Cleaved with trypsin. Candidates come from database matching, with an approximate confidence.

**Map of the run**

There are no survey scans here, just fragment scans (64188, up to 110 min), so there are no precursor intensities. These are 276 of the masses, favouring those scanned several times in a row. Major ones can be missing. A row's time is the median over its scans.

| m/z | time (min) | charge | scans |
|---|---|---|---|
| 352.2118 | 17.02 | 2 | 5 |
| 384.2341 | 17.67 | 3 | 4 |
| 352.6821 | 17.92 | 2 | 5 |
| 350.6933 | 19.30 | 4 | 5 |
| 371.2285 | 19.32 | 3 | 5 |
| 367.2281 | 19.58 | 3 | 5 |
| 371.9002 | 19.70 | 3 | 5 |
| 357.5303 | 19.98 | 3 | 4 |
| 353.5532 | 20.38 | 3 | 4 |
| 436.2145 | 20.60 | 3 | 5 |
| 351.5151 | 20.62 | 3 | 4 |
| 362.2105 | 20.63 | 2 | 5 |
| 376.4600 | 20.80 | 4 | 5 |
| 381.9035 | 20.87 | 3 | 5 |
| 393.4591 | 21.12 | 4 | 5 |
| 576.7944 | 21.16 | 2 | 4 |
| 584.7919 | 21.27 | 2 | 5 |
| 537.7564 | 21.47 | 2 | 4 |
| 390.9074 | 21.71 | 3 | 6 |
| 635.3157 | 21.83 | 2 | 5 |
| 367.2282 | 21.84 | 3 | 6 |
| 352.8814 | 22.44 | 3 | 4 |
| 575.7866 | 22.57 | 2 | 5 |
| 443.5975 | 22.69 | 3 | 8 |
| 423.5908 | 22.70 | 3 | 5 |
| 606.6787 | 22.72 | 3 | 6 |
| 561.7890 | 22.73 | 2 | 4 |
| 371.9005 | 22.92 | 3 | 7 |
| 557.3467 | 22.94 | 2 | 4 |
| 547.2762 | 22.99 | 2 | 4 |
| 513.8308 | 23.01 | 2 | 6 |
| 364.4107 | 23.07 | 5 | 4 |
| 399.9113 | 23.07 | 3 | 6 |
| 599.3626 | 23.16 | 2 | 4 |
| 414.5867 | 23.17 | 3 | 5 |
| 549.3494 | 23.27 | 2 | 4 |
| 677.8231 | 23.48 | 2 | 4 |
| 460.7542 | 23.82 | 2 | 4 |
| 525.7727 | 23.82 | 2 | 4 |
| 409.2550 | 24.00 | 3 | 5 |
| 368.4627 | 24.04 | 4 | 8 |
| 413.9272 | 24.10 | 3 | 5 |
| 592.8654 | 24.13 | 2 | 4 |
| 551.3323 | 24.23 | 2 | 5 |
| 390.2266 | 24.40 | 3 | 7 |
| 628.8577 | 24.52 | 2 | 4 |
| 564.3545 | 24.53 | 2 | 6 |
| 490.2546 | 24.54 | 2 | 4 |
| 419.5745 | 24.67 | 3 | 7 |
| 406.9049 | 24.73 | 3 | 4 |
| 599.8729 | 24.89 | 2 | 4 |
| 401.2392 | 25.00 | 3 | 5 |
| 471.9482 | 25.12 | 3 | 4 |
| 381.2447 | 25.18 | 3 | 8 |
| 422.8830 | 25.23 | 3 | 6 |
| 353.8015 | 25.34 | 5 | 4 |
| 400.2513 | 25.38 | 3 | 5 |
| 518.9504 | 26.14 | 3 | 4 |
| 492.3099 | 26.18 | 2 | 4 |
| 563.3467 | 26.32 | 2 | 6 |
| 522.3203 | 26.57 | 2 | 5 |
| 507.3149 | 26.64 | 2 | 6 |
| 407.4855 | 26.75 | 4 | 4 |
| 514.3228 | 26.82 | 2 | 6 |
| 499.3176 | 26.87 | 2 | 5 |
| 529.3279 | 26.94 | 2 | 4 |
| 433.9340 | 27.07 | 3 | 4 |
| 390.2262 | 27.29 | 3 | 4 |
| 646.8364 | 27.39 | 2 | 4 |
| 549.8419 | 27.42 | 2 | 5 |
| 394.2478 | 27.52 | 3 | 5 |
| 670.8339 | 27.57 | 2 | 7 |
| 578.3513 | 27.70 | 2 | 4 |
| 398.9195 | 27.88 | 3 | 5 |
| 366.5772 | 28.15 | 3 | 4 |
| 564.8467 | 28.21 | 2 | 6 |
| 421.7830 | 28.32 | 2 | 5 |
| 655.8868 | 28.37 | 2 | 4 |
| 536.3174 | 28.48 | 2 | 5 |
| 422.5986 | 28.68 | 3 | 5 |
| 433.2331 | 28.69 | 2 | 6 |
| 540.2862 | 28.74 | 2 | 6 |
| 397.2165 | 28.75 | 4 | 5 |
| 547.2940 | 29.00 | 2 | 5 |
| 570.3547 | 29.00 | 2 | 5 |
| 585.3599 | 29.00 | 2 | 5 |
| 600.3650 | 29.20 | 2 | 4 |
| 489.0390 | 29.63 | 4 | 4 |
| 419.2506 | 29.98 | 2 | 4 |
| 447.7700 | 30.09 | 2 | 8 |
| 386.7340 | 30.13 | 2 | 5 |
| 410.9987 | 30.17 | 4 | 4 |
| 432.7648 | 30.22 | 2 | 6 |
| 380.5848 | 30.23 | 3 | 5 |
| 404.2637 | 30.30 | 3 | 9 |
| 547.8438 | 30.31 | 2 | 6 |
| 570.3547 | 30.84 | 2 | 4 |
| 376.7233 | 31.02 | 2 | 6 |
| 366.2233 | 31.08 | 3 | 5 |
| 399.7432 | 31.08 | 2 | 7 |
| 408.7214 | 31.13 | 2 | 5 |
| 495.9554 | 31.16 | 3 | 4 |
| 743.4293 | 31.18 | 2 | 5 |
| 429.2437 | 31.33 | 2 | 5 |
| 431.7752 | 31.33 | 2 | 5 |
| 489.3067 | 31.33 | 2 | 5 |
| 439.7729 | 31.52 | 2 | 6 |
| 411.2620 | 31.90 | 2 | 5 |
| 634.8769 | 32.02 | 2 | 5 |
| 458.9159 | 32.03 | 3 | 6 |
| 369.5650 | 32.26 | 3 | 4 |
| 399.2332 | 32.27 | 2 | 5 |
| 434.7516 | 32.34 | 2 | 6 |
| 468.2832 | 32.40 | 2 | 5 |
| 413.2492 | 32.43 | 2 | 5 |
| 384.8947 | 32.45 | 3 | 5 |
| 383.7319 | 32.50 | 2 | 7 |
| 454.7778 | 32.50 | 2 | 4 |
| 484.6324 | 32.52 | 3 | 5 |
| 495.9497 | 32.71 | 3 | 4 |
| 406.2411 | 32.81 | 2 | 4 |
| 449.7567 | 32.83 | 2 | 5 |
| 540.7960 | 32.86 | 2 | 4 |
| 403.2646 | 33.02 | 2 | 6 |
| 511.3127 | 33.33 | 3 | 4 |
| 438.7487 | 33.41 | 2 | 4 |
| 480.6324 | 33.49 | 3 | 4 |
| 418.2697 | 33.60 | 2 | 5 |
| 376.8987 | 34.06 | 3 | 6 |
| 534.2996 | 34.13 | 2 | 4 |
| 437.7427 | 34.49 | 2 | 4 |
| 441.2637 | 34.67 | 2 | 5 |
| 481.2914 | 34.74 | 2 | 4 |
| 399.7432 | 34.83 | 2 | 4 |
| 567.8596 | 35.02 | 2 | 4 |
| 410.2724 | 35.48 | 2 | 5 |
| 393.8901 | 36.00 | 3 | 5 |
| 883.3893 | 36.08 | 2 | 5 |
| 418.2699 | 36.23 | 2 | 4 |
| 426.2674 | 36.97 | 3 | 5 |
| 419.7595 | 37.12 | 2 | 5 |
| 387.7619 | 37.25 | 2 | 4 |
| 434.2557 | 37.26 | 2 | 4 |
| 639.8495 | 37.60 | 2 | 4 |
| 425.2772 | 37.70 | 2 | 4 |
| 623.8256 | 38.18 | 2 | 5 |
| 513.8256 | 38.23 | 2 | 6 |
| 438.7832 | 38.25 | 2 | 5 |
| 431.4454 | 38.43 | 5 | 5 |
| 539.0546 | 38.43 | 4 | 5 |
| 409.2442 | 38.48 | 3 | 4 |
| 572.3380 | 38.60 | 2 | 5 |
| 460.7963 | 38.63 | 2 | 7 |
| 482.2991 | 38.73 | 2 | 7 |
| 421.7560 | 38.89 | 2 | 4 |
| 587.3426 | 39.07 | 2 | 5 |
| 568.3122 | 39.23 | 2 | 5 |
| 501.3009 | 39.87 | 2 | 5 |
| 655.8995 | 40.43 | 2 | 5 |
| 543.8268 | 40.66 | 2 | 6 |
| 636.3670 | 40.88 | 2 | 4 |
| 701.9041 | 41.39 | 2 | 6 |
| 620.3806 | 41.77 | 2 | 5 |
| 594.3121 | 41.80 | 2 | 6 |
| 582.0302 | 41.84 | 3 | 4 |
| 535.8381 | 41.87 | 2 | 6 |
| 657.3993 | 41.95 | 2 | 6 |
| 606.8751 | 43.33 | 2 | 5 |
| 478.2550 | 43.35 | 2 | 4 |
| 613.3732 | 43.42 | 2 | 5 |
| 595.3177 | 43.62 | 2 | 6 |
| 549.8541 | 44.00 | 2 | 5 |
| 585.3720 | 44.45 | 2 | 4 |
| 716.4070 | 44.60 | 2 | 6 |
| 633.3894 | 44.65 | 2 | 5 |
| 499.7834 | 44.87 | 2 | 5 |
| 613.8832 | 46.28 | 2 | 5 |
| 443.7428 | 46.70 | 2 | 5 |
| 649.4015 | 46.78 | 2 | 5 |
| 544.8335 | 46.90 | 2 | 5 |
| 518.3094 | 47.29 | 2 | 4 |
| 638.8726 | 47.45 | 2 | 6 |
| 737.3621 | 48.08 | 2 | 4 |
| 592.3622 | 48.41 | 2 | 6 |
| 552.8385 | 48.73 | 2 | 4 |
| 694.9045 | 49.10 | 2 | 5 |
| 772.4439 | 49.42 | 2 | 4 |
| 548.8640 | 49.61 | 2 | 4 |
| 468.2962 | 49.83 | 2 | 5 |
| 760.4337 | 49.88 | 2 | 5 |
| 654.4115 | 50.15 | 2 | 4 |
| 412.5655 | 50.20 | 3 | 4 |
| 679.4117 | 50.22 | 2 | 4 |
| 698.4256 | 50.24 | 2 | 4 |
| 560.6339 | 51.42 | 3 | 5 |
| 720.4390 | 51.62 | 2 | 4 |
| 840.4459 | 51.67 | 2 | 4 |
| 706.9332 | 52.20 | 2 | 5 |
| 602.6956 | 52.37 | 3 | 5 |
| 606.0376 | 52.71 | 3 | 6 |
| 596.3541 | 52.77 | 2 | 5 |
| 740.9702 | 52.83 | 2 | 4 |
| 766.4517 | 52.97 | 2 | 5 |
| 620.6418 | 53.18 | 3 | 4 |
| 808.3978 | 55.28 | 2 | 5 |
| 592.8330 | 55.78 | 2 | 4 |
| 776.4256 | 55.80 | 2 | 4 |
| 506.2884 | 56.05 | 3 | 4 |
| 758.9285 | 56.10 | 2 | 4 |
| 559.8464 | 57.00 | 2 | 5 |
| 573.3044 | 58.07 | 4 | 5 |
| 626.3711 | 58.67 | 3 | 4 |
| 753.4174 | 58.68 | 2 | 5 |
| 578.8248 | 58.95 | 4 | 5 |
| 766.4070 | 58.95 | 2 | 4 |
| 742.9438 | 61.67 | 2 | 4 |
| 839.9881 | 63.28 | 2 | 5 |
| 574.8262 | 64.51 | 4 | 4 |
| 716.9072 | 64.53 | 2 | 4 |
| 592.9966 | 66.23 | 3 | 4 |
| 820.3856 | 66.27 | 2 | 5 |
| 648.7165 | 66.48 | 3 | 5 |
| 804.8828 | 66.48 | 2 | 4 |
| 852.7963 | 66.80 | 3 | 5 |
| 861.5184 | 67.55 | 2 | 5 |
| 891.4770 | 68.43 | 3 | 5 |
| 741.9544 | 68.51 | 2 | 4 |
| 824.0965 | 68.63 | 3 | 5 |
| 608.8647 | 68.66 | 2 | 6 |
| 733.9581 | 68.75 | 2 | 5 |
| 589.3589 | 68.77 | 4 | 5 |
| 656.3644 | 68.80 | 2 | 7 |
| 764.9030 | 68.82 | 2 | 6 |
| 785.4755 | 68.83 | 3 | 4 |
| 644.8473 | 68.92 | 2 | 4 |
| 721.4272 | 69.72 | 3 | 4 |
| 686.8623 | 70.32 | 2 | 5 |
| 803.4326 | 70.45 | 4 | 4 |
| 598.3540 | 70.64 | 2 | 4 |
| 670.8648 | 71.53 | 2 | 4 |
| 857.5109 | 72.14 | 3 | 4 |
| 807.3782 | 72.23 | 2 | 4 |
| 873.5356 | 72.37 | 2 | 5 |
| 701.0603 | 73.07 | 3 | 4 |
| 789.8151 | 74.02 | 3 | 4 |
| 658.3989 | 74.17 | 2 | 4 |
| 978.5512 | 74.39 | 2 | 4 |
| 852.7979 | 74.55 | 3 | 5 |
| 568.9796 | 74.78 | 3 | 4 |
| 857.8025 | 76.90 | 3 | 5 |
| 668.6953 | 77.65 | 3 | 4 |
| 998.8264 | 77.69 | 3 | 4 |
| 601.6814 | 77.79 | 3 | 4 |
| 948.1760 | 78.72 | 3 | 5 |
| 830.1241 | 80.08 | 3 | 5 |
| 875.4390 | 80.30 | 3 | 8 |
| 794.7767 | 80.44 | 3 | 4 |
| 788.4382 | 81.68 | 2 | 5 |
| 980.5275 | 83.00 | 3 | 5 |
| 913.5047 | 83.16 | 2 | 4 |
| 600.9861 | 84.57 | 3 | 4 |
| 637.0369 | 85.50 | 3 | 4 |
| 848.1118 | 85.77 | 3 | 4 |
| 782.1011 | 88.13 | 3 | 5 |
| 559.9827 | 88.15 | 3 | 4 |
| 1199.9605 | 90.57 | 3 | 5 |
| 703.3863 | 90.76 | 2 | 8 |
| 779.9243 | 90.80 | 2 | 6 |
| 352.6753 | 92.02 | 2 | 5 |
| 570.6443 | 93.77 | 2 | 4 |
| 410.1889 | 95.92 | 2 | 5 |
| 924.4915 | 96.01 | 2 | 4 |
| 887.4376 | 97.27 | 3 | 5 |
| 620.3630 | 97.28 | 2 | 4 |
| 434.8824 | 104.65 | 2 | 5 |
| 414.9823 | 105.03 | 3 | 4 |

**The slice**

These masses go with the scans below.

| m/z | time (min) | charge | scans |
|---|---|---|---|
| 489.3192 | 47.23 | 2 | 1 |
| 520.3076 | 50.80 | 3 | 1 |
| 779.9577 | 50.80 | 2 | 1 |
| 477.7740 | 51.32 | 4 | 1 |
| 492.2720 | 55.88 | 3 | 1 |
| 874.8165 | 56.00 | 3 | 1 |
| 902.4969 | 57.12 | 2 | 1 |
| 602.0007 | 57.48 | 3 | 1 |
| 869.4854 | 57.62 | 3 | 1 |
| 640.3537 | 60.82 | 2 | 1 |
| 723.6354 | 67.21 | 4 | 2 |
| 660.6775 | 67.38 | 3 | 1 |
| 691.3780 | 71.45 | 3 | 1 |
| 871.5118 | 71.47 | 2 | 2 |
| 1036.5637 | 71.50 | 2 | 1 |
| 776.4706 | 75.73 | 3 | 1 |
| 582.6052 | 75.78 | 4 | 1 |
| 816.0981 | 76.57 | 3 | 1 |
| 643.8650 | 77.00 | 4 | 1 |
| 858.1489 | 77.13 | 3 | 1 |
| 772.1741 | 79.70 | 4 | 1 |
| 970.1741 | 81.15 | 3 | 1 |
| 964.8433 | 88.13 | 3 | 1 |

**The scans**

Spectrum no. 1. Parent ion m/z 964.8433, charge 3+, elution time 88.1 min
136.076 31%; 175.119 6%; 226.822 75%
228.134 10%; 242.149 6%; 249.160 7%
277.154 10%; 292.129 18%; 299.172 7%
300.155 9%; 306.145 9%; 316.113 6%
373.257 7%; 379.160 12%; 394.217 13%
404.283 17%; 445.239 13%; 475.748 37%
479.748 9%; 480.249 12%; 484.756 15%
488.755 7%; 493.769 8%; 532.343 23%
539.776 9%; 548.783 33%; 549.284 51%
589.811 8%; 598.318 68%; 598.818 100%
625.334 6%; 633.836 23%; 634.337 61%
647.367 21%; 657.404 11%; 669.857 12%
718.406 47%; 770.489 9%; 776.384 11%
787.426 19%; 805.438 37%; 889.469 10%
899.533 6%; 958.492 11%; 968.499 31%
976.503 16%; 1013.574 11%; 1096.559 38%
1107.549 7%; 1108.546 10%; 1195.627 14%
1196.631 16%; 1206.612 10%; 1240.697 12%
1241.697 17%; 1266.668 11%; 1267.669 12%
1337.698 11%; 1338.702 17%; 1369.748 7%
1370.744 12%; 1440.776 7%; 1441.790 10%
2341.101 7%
ID: [TMTpro]-NANDGISMIQTAEGGLNEVGNIIVR picked at isotope +3 (probable)
Interpreted peaks: 1241.697 y12 isotope; 976.503 b7; 1240.697 y12; 1370.744 y13 isotope; 958.492 b7-H2O; 776.384 b5; 1013.574 y9; 889.469 b6; 1441.790 y14 isotope; 1108.546 b8 isotope; 770.489 y7; 1369.748 y13; 1440.776 y14; 1107.549 b8; 175.119 y1; 899.533 y8

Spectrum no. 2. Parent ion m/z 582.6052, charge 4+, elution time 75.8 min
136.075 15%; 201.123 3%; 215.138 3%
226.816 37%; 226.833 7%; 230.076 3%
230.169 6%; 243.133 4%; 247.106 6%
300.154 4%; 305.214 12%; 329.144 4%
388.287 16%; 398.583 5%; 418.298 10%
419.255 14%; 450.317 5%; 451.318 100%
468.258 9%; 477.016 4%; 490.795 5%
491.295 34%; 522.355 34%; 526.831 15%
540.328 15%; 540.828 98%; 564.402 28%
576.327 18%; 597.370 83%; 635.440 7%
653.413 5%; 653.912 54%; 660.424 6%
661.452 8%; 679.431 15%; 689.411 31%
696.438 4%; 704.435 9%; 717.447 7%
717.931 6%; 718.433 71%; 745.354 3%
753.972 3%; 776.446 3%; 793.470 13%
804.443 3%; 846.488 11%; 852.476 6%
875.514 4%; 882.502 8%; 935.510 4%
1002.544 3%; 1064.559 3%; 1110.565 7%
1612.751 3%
ID: [TMTpro]-EDK[TMTpro]VILEVNDLK[TMTpro] (secure)
Interpreted peaks: 451.318 y1; 540.828 b4 2+; 597.370 b5 2+; 718.433 b7 2+; 653.912 b6 2+; 491.295 b3 2+; 564.402 y2; 679.431 y3; 793.470 y4; 305.214 intact tag; 882.502 b10 2+; 243.133 int. LE; 875.514 y5-NH3; 329.144 int. VND; 230.076 int. ND; 776.446 y4-NH3; 215.138 int. LE-CO

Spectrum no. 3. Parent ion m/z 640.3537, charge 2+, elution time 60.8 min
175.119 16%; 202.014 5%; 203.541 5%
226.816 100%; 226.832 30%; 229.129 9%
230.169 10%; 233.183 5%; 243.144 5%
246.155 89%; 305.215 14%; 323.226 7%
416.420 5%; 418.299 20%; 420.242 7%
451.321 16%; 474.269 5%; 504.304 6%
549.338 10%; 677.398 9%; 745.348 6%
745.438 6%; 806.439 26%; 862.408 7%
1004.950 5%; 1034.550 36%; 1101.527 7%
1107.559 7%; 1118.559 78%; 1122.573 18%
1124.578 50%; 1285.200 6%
ID: [TMTpro]-LMAGELDAR (secure)
Interpreted peaks: 246.155 y2; 1034.550 b7; 806.439 b5; 418.299 b1; 175.119 y1; 305.215 intact tag; 549.338 b2; 229.129 y2-NH3; 677.398 b4; 862.408 y8; 474.269 y4

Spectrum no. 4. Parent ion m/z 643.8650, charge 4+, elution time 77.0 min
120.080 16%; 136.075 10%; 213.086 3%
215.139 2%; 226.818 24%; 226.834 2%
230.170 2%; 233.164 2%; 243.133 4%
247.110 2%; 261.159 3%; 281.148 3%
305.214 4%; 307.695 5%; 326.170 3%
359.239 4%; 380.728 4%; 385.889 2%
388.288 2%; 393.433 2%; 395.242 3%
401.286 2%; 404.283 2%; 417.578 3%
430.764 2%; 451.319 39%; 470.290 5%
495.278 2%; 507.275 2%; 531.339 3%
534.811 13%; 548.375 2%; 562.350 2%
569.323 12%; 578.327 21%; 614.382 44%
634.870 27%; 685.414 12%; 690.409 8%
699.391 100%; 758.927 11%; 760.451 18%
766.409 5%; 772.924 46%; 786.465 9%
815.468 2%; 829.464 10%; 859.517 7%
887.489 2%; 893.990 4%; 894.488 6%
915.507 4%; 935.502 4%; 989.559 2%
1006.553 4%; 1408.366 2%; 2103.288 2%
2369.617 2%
ID: [TMTpro]-SDK[TMTpro]ESLEFLETAYK[TMTpro] (secure)
Interpreted peaks: 699.391 b7 2+; 772.924 b8 2+; 614.382 y2; 451.319 y1; 634.870 b6 2+; 578.327 b5 2+; 120.080 immonium F; 534.811 b4 2+; 685.414 y3; 569.323 b5-H2O 2+; 136.075 immonium Y; 829.464 b9 2+; 786.465 y4; 894.488 b10 2+ isotope; 470.290 b3 2+; 307.695 y2 2+; 305.214 intact tag; 243.133 int. LE; 935.502 b11-H2O 2+; 893.990 b10 2+; 915.507 y5; 261.159 int. FL; 215.139 int. LE-CO; 507.275 b2; 233.164 int. FL-CO; 562.350 int. K[TMTpro]E

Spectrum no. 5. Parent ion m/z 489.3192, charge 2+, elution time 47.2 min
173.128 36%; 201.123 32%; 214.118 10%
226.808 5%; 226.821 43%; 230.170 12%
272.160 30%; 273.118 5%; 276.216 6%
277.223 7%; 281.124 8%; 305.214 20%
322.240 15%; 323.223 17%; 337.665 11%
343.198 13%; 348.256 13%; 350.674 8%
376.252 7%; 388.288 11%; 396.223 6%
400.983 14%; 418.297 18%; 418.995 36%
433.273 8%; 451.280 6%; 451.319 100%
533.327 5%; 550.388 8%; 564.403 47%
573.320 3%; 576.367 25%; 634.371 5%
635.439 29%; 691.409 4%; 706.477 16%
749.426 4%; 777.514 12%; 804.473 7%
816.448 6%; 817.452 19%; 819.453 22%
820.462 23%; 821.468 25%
ID: SIAAAIK[TMTpro] (secure)
Interpreted peaks: 451.319 y1; 564.403 y2; 173.128 a2; 201.123 b2; 272.160 b3; 635.439 y3; 305.214 intact tag; 706.477 y4; 343.198 b4; 777.514 y5; 214.118 int. AAA; 396.223 b5-H2O

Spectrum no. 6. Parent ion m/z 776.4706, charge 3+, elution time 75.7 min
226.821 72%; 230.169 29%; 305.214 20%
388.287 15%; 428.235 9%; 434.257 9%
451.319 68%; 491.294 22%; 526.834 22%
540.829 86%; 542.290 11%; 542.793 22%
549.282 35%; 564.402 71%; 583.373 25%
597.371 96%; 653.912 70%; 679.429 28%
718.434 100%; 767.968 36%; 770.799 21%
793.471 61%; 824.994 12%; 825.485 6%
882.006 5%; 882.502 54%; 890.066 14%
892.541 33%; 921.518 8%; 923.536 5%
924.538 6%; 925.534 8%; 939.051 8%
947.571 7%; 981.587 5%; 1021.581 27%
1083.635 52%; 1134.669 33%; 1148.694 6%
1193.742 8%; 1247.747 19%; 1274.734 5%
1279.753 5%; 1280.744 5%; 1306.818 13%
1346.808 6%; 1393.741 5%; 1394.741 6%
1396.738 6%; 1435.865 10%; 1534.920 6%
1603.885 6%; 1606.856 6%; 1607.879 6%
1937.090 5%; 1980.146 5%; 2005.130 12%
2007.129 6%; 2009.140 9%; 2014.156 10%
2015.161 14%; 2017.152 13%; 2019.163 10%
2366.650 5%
The same neutral mass as scan 2, at another charge and at about the same time. Shared peaks include scan 2's b5 2+, b6 2+, b7 2+, b10 2+, y1, y2, y3 and y4.
ID: [TMTpro]-EDK[TMTpro]VILEVNDLK[TMTpro] (secure)
Interpreted peaks: 718.434 b7 2+; 597.371 b5 2+; 540.829 b4 2+; 564.402 y2; 653.912 b6 2+; 451.319 y1; 793.471 y4; 882.502 b10 2+; 767.968 b8 2+; 549.282 b2; 1134.669 y7; 892.541 y5; 679.429 y3; 1021.581 y6; 491.294 b3 2+; 770.799 parent-NH3 3+; 305.214 intact tag; 1247.747 y8; 890.066 y10 2+; 1306.818 b6; 824.994 b9 2+; 1435.865 b7; 434.257 b1; 1193.742 b5; 939.051 b11 2+; 947.571 y11 2+; 1534.920 b8; 1346.808 y9; 981.587 b3

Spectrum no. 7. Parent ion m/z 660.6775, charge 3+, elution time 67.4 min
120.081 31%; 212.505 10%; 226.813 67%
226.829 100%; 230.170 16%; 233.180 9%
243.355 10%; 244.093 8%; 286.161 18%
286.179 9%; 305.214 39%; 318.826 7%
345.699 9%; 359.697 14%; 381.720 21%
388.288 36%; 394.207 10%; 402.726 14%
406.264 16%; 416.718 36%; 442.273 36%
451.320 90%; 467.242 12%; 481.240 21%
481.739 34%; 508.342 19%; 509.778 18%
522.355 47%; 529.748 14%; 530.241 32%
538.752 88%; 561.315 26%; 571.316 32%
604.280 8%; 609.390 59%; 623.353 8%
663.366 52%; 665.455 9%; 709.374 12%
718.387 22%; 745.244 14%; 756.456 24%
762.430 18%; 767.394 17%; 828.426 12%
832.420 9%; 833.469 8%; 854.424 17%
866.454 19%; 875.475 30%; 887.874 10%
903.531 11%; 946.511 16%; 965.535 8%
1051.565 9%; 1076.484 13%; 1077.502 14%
ID: [TMTpro]-HEFNEDFFSAK[TMTpro] picked at isotope +1 (secure)
Interpreted peaks: 451.320 y1; 538.752 b6 2+; 609.390 y3; 522.355 y2; 305.214 intact tag; 416.718 b4 2+; 442.273 b1; 481.739 b5 2+ isotope; 530.241 b6-NH3 2+; 571.316 b2; 120.081 immonium F; 756.456 y4; 718.387 b3; 481.240 b5 2+; 509.778 y6 2+; 286.161 b2 2+; 359.697 b3 2+; 529.748 b6-H2O 2+; 1076.484 b6; 903.531 y5; 832.420 b4; 244.093 int. NE

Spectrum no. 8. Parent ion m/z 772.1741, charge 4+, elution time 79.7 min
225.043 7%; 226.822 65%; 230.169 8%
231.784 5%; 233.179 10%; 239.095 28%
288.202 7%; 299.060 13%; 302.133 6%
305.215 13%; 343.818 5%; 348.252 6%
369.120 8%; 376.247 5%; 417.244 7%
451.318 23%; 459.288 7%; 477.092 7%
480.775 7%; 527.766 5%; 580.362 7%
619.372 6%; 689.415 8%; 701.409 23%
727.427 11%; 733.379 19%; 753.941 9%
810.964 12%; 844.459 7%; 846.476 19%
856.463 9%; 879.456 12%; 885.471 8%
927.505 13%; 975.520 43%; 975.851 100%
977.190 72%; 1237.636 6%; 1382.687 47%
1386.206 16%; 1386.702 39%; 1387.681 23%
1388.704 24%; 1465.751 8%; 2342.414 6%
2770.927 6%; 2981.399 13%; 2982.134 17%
ID: [TMTpro]-AAIERDFGSVDNFK[TMTpro]AEFEK[TMTpro] (secure)
Interpreted peaks: 451.318 y1; 733.379 b11 2+; 927.505 y5; 305.215 intact tag; 810.964 y8 2+; 727.427 y3; 856.463 y4; 753.941 y7 2+; 1465.751 b11; 689.415 b4; 480.775 b6 2+; 580.362 y2; 348.252 a1; 376.247 b1

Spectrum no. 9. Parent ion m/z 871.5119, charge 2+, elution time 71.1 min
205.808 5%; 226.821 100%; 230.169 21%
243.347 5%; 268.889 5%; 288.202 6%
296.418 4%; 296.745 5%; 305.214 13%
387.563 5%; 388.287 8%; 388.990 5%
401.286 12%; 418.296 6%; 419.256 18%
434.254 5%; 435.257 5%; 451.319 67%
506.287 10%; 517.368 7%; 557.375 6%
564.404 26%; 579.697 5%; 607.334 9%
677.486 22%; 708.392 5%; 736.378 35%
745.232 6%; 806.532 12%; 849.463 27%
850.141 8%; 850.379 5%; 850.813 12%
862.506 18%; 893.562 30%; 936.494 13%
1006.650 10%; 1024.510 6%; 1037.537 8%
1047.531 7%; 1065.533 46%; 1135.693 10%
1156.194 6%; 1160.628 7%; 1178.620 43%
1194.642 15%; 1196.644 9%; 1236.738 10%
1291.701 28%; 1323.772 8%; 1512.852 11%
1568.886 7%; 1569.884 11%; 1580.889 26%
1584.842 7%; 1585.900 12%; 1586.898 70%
ID: [TMTpro]-ERMSQELIK[TMTpro] (uncertain)
Interpreted peaks: 451.319 y1; 1065.533 b6; 1178.620 b7; 1291.701 b8; 564.404 y2; 677.486 y3; 862.506 parent-H2O 2+; 305.214 intact tag; 936.494 b5; 806.532 y4; 1037.537 a6; 1047.531 b6-H2O; 1160.628 b7-H2O; 434.254 b1

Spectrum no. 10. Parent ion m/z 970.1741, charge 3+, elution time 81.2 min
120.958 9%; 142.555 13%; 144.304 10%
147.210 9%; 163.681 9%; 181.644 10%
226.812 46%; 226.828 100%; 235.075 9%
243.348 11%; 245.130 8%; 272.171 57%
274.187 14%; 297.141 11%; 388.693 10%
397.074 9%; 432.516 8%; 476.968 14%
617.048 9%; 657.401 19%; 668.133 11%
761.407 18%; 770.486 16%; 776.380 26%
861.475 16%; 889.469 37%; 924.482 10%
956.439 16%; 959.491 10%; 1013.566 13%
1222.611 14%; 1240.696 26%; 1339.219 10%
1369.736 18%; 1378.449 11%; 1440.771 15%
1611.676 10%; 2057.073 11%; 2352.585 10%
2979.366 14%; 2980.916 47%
ID: [TMTpro]-NANDGISM[Oxidation]IQTAEGGLNEVGNIIVR picked at isotope +3 (probable)
Interpreted peaks: 889.469 b6; 1240.696 y12; 776.380 b5; 1369.736 y13; 770.486 y7; 861.475 a6; 1440.771 y14; 274.187 y2; 1013.566 y9

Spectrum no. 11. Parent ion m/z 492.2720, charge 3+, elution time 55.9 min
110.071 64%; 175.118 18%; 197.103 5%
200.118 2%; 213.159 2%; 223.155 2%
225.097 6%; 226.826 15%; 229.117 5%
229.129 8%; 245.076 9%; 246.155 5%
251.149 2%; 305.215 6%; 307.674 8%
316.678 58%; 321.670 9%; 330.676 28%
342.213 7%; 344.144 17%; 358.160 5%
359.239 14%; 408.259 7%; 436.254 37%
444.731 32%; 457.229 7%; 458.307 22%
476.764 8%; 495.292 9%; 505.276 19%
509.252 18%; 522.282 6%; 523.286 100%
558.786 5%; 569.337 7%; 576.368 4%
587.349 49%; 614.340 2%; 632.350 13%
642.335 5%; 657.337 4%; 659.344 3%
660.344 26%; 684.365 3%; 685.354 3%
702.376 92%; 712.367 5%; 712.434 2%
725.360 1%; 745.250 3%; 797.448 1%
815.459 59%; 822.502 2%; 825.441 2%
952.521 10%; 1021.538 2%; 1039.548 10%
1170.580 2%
ID: [TMTpro]-MSHLDEVIAR (secure)
Interpreted peaks: 523.286 b2; 702.376 y6; 110.071 immonium H; 815.459 y7; 587.349 y5; 436.254 b1; 444.731 b5 2+; 330.676 b3 2+; 660.344 b3; 458.307 y4; 505.276 b2-H2O; 509.252 b6 2+; 175.118 y1; 344.144 int. DEV; 359.239 y3; 632.350 a3; 1039.548 y9; 952.521 y8; 495.292 a2; 245.076 int. DE; 321.670 b3-H2O 2+; 229.129 y2-NH3; 476.764 y8 2+; 569.337 y5-H2O; 408.259 a1; 342.213 y3-NH3; 457.229 int. LDEV; 305.215 intact tag; 225.097 int. SH; 197.103 int. SH-CO; 229.117 int. LD; 358.160 int. LDE; 246.155 y2; 642.335 b3-H2O; 558.786 b7 2+; 685.354 y6-NH3; 684.365 y6-H2O; 251.149 int. HL; 1021.538 y9-H2O; 223.155 int. HL-CO; 213.159 int. VI; 797.448 y7-H2O

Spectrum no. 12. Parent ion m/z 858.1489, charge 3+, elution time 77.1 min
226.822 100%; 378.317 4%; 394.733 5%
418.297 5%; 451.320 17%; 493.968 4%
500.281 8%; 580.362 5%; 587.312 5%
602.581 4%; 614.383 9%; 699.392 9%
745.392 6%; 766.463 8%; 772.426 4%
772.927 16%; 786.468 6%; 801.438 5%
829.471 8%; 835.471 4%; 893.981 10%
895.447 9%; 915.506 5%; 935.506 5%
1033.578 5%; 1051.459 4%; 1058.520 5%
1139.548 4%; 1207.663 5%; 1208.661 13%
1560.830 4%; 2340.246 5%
The same neutral mass as scan 4, at another charge and at about the same time. The peaks in common include that scan's b7 2+, b8 2+, b9 2+, b10 2+, y1, y2, y4 and y5.
ID: [TMTpro]-SDK[TMTpro]ESLEFLETAYK[TMTpro] (secure)
Interpreted peaks: 451.320 y1; 772.927 b8 2+; 893.981 b10 2+; 699.392 b7 2+; 614.383 y2; 829.471 b9 2+; 786.468 y4; 935.506 b11-H2O 2+; 915.506 y5; 1033.578 y12 2+

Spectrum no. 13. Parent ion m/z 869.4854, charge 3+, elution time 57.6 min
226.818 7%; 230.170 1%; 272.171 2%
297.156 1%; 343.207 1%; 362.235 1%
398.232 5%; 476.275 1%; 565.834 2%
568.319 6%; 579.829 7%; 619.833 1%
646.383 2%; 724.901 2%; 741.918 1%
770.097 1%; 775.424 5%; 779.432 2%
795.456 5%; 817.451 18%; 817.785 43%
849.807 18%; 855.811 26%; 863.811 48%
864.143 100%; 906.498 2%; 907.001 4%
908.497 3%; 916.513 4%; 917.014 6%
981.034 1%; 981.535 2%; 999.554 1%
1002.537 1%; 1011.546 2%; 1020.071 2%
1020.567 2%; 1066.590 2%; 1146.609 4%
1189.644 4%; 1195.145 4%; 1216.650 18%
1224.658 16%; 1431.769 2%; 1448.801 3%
ID: [TMTpro]-GNGIELGGRPINISEARPQAPR (secure)
Interpreted peaks: 864.143 parent-NH3 3+ isotope; 863.811 parent-NH3 3+; 579.829 b9 2+; 568.319 y5; 917.014 y17 2+ isotope; 398.232 y7 2+; 775.424 b5; 795.456 y7; 916.513 y17 2+; 907.001 b15 2+ isotope; 1448.801 y13; 1020.567 b17 2+ isotope; 646.383 b4; 1431.769 y13-NH3; 272.171 y2; 724.901 y13 2+; 906.498 b15 2+; 981.535 y18 2+ isotope; 1020.071 b17 2+; 362.235 b1; 741.918 b12 2+; 981.034 y18 2+; 476.275 b2; 343.207 y3; 619.833 y11 2+; 297.156 int. PQA

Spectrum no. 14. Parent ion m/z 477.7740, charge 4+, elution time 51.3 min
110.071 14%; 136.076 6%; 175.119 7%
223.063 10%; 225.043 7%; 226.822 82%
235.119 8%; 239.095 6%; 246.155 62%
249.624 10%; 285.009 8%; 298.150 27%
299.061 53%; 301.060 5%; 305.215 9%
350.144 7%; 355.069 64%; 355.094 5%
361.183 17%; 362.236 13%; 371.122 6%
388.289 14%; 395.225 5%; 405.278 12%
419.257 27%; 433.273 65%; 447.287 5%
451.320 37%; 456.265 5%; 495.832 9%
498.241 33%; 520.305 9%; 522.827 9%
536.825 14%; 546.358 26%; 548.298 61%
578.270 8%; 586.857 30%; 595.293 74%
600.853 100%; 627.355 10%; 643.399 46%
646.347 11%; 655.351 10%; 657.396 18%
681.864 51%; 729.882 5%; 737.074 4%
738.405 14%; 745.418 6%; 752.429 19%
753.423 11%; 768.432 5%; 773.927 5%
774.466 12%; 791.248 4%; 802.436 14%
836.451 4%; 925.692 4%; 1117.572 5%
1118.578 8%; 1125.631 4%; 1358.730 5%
ID: [TMTpro]-GAIAGLREQIPHDAR (secure)
Interpreted peaks: 600.853 b9 2+; 595.293 y5; 433.273 b2; 246.155 y2; 681.864 y12 2+; 498.241 y4; 298.150 y5 2+; 546.358 b3; 657.396 b10 2+; 361.183 y3; 738.405 y13 2+; 110.071 immonium H; 536.825 b8 2+; 362.236 b1; 405.278 a2; 646.347 y11 2+; 249.624 y4 2+; 305.215 intact tag; 235.119 int. PH; 578.270 y5-NH3; 350.144 int. PHD; 175.119 y1; 773.927 y14 2+

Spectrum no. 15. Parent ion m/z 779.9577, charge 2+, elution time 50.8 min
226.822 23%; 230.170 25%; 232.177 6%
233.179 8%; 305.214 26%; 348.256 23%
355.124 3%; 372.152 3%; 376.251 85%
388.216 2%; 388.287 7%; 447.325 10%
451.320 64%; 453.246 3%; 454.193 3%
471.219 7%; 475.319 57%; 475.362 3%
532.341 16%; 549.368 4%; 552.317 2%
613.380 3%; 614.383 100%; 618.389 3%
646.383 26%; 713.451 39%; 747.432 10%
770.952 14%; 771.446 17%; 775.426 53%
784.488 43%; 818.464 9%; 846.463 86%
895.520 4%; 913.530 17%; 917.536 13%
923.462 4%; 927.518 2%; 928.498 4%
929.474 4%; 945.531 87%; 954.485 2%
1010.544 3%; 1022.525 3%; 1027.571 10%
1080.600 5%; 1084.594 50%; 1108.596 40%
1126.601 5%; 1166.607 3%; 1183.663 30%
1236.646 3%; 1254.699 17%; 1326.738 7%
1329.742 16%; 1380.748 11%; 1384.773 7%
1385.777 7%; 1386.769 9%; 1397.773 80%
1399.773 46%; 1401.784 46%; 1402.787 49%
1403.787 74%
ID: [TMTpro]-AVGNEAVYK[TMTpro] (secure)
Interpreted peaks: 614.383 y2; 945.531 b7; 846.463 b6; 376.251 b1; 451.320 y1; 475.319 b2; 775.426 b5; 1084.594 y7; 784.488 y4; 1108.596 b8; 713.451 y3; 1183.663 y8; 305.214 intact tag; 646.383 b4; 348.256 a1; 771.446 parent-NH3 2+; 913.530 y5; 532.341 b3; 770.952 parent-H2O 2+; 917.536 a7; 447.325 a2; 1027.571 y6; 747.432 a5; 818.464 a6; 1080.600 a8; 928.498 b7-NH3; 895.520 y5-H2O; 1010.544 y6-NH3; 618.389 a4; 372.152 int. GNEA; 927.518 b7-H2O

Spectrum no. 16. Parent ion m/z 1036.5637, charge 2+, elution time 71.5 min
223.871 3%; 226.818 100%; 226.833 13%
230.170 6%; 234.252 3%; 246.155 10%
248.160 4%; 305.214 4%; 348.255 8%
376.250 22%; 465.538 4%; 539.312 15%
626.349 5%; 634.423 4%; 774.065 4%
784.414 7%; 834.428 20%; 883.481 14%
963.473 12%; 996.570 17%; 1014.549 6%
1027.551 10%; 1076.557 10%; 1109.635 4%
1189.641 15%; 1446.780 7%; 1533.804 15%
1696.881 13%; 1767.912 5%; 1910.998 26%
ID: [TMTpro]-AYSGTVLIEGTTLSEAR (secure)
Interpreted peaks: 376.250 b1; 834.428 y8; 996.570 b7; 1189.641 y11; 539.312 b2; 1533.804 y15; 883.481 b6; 1696.881 y16; 963.473 y9; 246.155 y2; 1076.557 y10; 1027.551 parent-H2O 2+; 348.255 a1; 784.414 b5; 1446.780 y14; 626.349 b3; 1109.635 b8; 305.214 intact tag

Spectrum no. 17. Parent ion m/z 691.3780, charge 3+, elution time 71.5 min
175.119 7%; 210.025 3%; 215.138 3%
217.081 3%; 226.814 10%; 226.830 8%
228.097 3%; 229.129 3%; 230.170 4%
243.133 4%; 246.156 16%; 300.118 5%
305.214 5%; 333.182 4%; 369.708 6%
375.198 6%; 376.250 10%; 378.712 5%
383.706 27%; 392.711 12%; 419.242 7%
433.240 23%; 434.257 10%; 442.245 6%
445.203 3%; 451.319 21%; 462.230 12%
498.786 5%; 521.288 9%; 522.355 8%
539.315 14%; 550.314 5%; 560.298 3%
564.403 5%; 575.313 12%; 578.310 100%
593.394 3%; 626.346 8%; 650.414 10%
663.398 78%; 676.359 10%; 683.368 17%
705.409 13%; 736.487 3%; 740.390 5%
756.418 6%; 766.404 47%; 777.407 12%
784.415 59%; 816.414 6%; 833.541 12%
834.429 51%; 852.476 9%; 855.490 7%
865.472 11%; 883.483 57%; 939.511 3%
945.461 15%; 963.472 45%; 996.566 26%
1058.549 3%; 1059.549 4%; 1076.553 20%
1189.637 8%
Same neutral mass as scan 16, in a different charge state and at about the same time. The peaks in common include scan 16's b5, b6, b7, y2, y8, y9, y10 and y11.
ID: [TMTpro]-AYSGTVLIEGTTLSEAR (secure)
Interpreted peaks: 784.415 b5; 883.483 b6; 834.429 y8; 766.404 b5-H2O; 963.472 y9; 996.566 b7; 1076.553 y10; 683.368 b4; 246.156 y2; 945.461 y9-H2O; 539.315 b2; 777.407 y7; 575.313 y5; 462.230 y4; 865.472 b6-H2O; 676.359 y6; 376.250 b1; 626.346 b3; 1189.637 y11; 175.119 y1; 855.490 a6; 816.414 y8-H2O; 756.418 a5; 375.198 y3; 305.214 intact tag; 243.133 int. IE; 229.129 y2-NH3; 215.138 int. TL; 445.203 y4-NH3; 217.081 int. SE; 1058.549 y10-H2O
Likely co-fragmented peptide: [TMTpro]-VATEFSETAPATLK[TMTpro], 3+, precursor 691.73. Ions: 451.319 y1; 564.403 y2; 705.409 b4; 736.487 y4; 833.541 y5; 852.476 b5; 939.511 b6

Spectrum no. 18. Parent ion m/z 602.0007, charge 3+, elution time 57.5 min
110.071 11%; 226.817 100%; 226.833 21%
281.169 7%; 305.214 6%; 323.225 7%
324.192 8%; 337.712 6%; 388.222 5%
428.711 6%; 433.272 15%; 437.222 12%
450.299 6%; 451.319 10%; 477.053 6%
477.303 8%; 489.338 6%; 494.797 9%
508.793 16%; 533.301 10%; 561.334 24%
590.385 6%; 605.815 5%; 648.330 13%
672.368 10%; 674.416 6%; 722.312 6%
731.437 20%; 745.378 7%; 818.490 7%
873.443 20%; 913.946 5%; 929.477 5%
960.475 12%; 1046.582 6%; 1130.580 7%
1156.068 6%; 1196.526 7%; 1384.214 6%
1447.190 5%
ID: [TMTpro]-QQLGLSPQDSLGTR (secure)
Interpreted peaks: 561.334 b2; 873.443 y8; 731.437 b4; 433.272 b1; 648.330 y6; 960.475 y9; 437.222 y8 2+; 533.301 y5; 1130.580 y11; 305.214 intact tag; 674.416 b3; 428.711 y8-NH3 2+

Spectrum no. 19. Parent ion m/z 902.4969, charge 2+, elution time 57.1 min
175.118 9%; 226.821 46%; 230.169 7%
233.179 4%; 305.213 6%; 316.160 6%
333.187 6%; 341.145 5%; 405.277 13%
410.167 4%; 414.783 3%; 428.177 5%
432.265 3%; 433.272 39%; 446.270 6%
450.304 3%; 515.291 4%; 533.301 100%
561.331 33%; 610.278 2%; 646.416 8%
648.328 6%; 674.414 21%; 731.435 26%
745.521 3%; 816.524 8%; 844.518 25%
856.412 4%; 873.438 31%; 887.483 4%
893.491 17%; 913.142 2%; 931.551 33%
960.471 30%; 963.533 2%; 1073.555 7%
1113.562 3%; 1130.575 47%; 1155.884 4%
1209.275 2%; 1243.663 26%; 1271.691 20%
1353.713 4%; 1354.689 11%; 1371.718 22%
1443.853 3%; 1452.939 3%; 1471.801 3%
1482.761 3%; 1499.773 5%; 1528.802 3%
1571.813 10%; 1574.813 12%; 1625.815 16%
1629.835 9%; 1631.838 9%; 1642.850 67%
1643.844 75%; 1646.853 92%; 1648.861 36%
The same neutral mass as scan 18, at another charge and at about the same time. Recurring here: that scan's b2, b3, b4, y5, y6, y8, y9 and y11.
ID: [TMTpro]-QQLGLSPQDSLGTR (secure)
Interpreted peaks: 533.301 y5; 1130.575 y11; 433.272 b1; 561.331 b2; 931.551 b6; 873.438 y8; 960.471 y9; 1243.663 y12; 731.435 b4; 844.518 b5; 1371.718 y13; 674.414 b3; 1271.691 b9; 893.491 parent-H2O 2+; 405.277 a1; 1354.689 y13-NH3; 175.118 y1; 816.524 a5; 646.416 a3; 1073.555 y10; 648.328 y6; 446.270 y4; 316.160 y3-NH3; 305.213 intact tag; 333.187 y3; 341.145 int. PQD; 428.177 int. SPQD; 856.412 y8-NH3; 515.291 y5-H2O; 1353.713 y13-H2O; 1471.801 b11

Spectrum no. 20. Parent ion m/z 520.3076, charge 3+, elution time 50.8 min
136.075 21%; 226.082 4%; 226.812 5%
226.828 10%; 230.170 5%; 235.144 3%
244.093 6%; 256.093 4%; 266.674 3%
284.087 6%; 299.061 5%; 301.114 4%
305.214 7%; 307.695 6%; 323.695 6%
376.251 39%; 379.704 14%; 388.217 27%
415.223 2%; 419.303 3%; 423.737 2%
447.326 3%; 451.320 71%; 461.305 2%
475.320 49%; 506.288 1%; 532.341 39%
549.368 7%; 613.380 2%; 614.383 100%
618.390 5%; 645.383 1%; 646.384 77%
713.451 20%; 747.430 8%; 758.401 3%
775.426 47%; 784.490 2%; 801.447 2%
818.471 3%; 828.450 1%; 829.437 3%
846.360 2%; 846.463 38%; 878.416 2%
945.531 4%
The same neutral mass as scan 15, in a different charge state and at about the same time. Shared peaks include that scan's b4, b5, b6, b7, y1, y2, y3 and y4.
ID: [TMTpro]-AVGNEAVYK[TMTpro] (secure)
Interpreted peaks: 614.383 y2; 646.384 b4; 451.320 y1; 475.320 b2; 775.426 b5; 532.341 b3; 376.251 b1; 846.463 b6; 136.075 immonium Y; 713.451 y3; 747.430 a5; 305.214 intact tag; 244.093 int. NE; 307.695 y2 2+; 618.390 a4; 226.082 int. NE-H2O; 301.114 int. GNE; 945.531 b7; 818.471 a6; 447.326 a2; 758.401 b5-NH3; 829.437 b6-NH3; 784.490 y4; 828.450 b6-H2O

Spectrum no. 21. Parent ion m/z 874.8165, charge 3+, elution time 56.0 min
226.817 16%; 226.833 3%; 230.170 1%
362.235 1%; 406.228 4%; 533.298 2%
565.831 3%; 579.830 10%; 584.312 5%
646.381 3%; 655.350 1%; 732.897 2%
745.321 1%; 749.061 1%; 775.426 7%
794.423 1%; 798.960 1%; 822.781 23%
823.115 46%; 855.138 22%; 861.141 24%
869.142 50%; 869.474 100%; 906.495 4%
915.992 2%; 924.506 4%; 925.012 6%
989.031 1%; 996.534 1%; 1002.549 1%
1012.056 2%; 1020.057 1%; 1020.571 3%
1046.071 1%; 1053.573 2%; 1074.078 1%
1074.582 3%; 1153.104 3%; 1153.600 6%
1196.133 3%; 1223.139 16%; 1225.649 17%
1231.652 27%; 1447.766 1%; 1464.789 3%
ID: [TMTpro]-GNGIELGGRPINISEARPQAP[Oxidation]R (outside chance); else [TMTpro]-GNGIELGGRPINISEARP[Oxidation]QAPR (outside chance)
The peaks do not settle the modification site.
Interpreted peaks (best match): 869.474 parent-NH3 3+ isotope; 869.142 parent-NH3 3+; 579.830 b9 2+; 775.426 b5; 925.012 y17 2+ isotope; 584.312 y5; 924.506 y17 2+; 406.228 y7 2+; 906.495 b15 2+; 1464.789 y13; 646.381 b4; 1074.582 y20 2+ isotope; 732.897 y13 2+; 915.992 y17-NH3 2+; 533.298 b3; 362.235 b1; 1447.766 y13-NH3; 794.423 y7-NH3; 1020.057 b17 2+; 1002.549 b8; 1074.078 y20 2+; 989.031 y18 2+

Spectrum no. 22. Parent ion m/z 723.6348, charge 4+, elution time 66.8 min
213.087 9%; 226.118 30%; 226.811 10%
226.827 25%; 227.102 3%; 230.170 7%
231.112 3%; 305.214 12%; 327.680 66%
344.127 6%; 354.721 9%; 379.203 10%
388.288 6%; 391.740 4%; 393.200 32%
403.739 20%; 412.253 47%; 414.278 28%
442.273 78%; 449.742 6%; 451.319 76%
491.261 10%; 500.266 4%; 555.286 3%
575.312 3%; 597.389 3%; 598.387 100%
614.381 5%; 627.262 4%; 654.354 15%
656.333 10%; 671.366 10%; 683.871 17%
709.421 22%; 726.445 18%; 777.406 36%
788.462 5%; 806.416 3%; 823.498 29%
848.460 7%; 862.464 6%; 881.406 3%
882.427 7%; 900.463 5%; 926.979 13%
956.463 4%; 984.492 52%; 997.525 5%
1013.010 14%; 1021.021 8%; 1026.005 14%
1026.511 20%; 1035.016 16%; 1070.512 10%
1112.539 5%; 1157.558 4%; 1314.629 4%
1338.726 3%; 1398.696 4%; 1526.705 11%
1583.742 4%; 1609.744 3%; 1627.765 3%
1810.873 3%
ID: [TMTpro]-HPDMLTSVRPN[Deamidated]GLEDTPQFK[TMTpro] (secure)
Interpreted peaks: 598.387 y2; 442.273 b1; 451.319 y1; 327.680 b3 2+; 984.492 b15 2+; 412.253 y4 2+; 777.406 b11 2+; 393.200 b4 2+; 226.118 int. PQ; 823.498 y4; 414.278 a1; 709.421 y3-NH3; 1026.511 b16-NH3 2+; 403.739 y4-NH3 2+; 726.445 y3; 1035.016 b16 2+; 654.354 b3; 1026.005 b16-H2O 2+; 926.979 b14 2+; 305.214 intact tag; 671.366 b9 2+; 491.261 b6-H2O 2+; 213.087 int. PD; 862.464 b13 2+; 344.127 int. PDM; 449.742 b5 2+; 997.525 y15 2+; 627.262 int. PN[Deamidated]GLED; 500.266 b6 2+; 1338.726 y9; 575.312 b13 3+

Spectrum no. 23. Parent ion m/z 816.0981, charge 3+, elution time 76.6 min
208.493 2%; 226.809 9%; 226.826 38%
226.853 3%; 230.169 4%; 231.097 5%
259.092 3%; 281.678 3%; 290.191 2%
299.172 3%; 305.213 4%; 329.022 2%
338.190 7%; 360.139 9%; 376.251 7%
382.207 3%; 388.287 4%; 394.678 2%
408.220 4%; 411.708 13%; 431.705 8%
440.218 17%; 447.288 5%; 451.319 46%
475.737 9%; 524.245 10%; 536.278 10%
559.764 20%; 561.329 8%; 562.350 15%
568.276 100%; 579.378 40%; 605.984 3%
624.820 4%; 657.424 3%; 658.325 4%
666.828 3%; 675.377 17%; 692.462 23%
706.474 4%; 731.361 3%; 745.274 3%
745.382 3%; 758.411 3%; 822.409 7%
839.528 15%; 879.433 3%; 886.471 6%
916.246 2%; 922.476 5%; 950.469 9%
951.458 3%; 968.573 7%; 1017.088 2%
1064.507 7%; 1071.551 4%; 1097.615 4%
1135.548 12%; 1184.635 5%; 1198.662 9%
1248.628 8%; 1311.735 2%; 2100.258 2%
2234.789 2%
ID: [TMTpro]-AANNM[Oxidation]GANALTEEFLQK[TMTpro] (favoured); else [TMTpro]-AANNM[Oxidation]GANAITEEFLQK[TMTpro] (outside chance)
Mass alone cannot separate the I and L versions.
Interpreted peaks (best match): 451.319 y1; 579.378 y2; 692.462 y3; 675.377 b4; 562.350 y2-NH3; 839.528 y4; 1135.548 b9; 950.469 b7; 360.139 int. TEE; 1198.662 y7; 561.329 b3; 1248.628 b10; 376.251 b1; 968.573 y5; 1064.507 b8; 822.409 b5; 886.471 y13 2+; 1184.635 b10-CH4SO; 447.288 b2; 231.097 int. TE; 922.476 a7; 305.213 intact tag; 1071.551 b9-CH4SO; 1097.615 y6; 879.433 b6; 281.678 y2-NH3 2+; 758.411 b5-CH4SO; 299.172 int. NAL; 259.092 int. EE; 1311.735 y8; 290.191 y2 2+

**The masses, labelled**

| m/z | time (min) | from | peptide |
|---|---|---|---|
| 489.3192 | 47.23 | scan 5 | SIAAAIK[TMTpro] |
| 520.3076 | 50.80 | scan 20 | [TMTpro]-AVGNEAVYK[TMTpro] |
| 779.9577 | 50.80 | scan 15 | [TMTpro]-AVGNEAVYK[TMTpro] |
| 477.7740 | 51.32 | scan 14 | [TMTpro]-GAIAGLREQIPHDAR |
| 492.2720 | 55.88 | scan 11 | [TMTpro]-MSHLDEVIAR |
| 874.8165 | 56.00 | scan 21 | [TMTpro]-GNGIELGGRPINISEARPQAP[Oxidation]R (only a guess) |
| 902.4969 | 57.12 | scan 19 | [TMTpro]-QQLGLSPQDSLGTR |
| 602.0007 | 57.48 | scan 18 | [TMTpro]-QQLGLSPQDSLGTR |
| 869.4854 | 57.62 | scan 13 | [TMTpro]-GNGIELGGRPINISEARPQAPR |
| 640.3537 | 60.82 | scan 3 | [TMTpro]-LMAGELDAR |
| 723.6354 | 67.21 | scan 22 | [TMTpro]-HPDMLTSVRPN[Deamidated]GLEDTPQFK[TMTpro] |
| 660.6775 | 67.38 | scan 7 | [TMTpro]-HEFNEDFFSAK[TMTpro] picked at isotope +1 |
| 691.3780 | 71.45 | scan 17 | [TMTpro]-AYSGTVLIEGTTLSEAR |
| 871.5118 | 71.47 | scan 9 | [TMTpro]-ERMSQELIK[TMTpro] (uncertain) |
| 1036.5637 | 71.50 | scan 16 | [TMTpro]-AYSGTVLIEGTTLSEAR |
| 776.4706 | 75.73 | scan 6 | [TMTpro]-EDK[TMTpro]VILEVNDLK[TMTpro] |
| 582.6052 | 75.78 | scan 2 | [TMTpro]-EDK[TMTpro]VILEVNDLK[TMTpro] |
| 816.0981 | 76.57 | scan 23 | [TMTpro]-AANNM[Oxidation]GANALTEEFLQK[TMTpro] (I or L uncertain) |
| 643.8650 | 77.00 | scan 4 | [TMTpro]-SDK[TMTpro]ESLEFLETAYK[TMTpro] |
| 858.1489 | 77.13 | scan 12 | [TMTpro]-SDK[TMTpro]ESLEFLETAYK[TMTpro] |
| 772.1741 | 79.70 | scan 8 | [TMTpro]-AAIERDFGSVDNFK[TMTpro]AEFEK[TMTpro] |
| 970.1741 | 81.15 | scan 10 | [TMTpro]-NANDGISM[Oxidation]IQTAEGGLNEVGNIIVR picked at isotope +3 |
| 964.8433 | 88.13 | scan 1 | [TMTpro]-NANDGISMIQTAEGGLNEVGNIIVR picked at isotope +3 |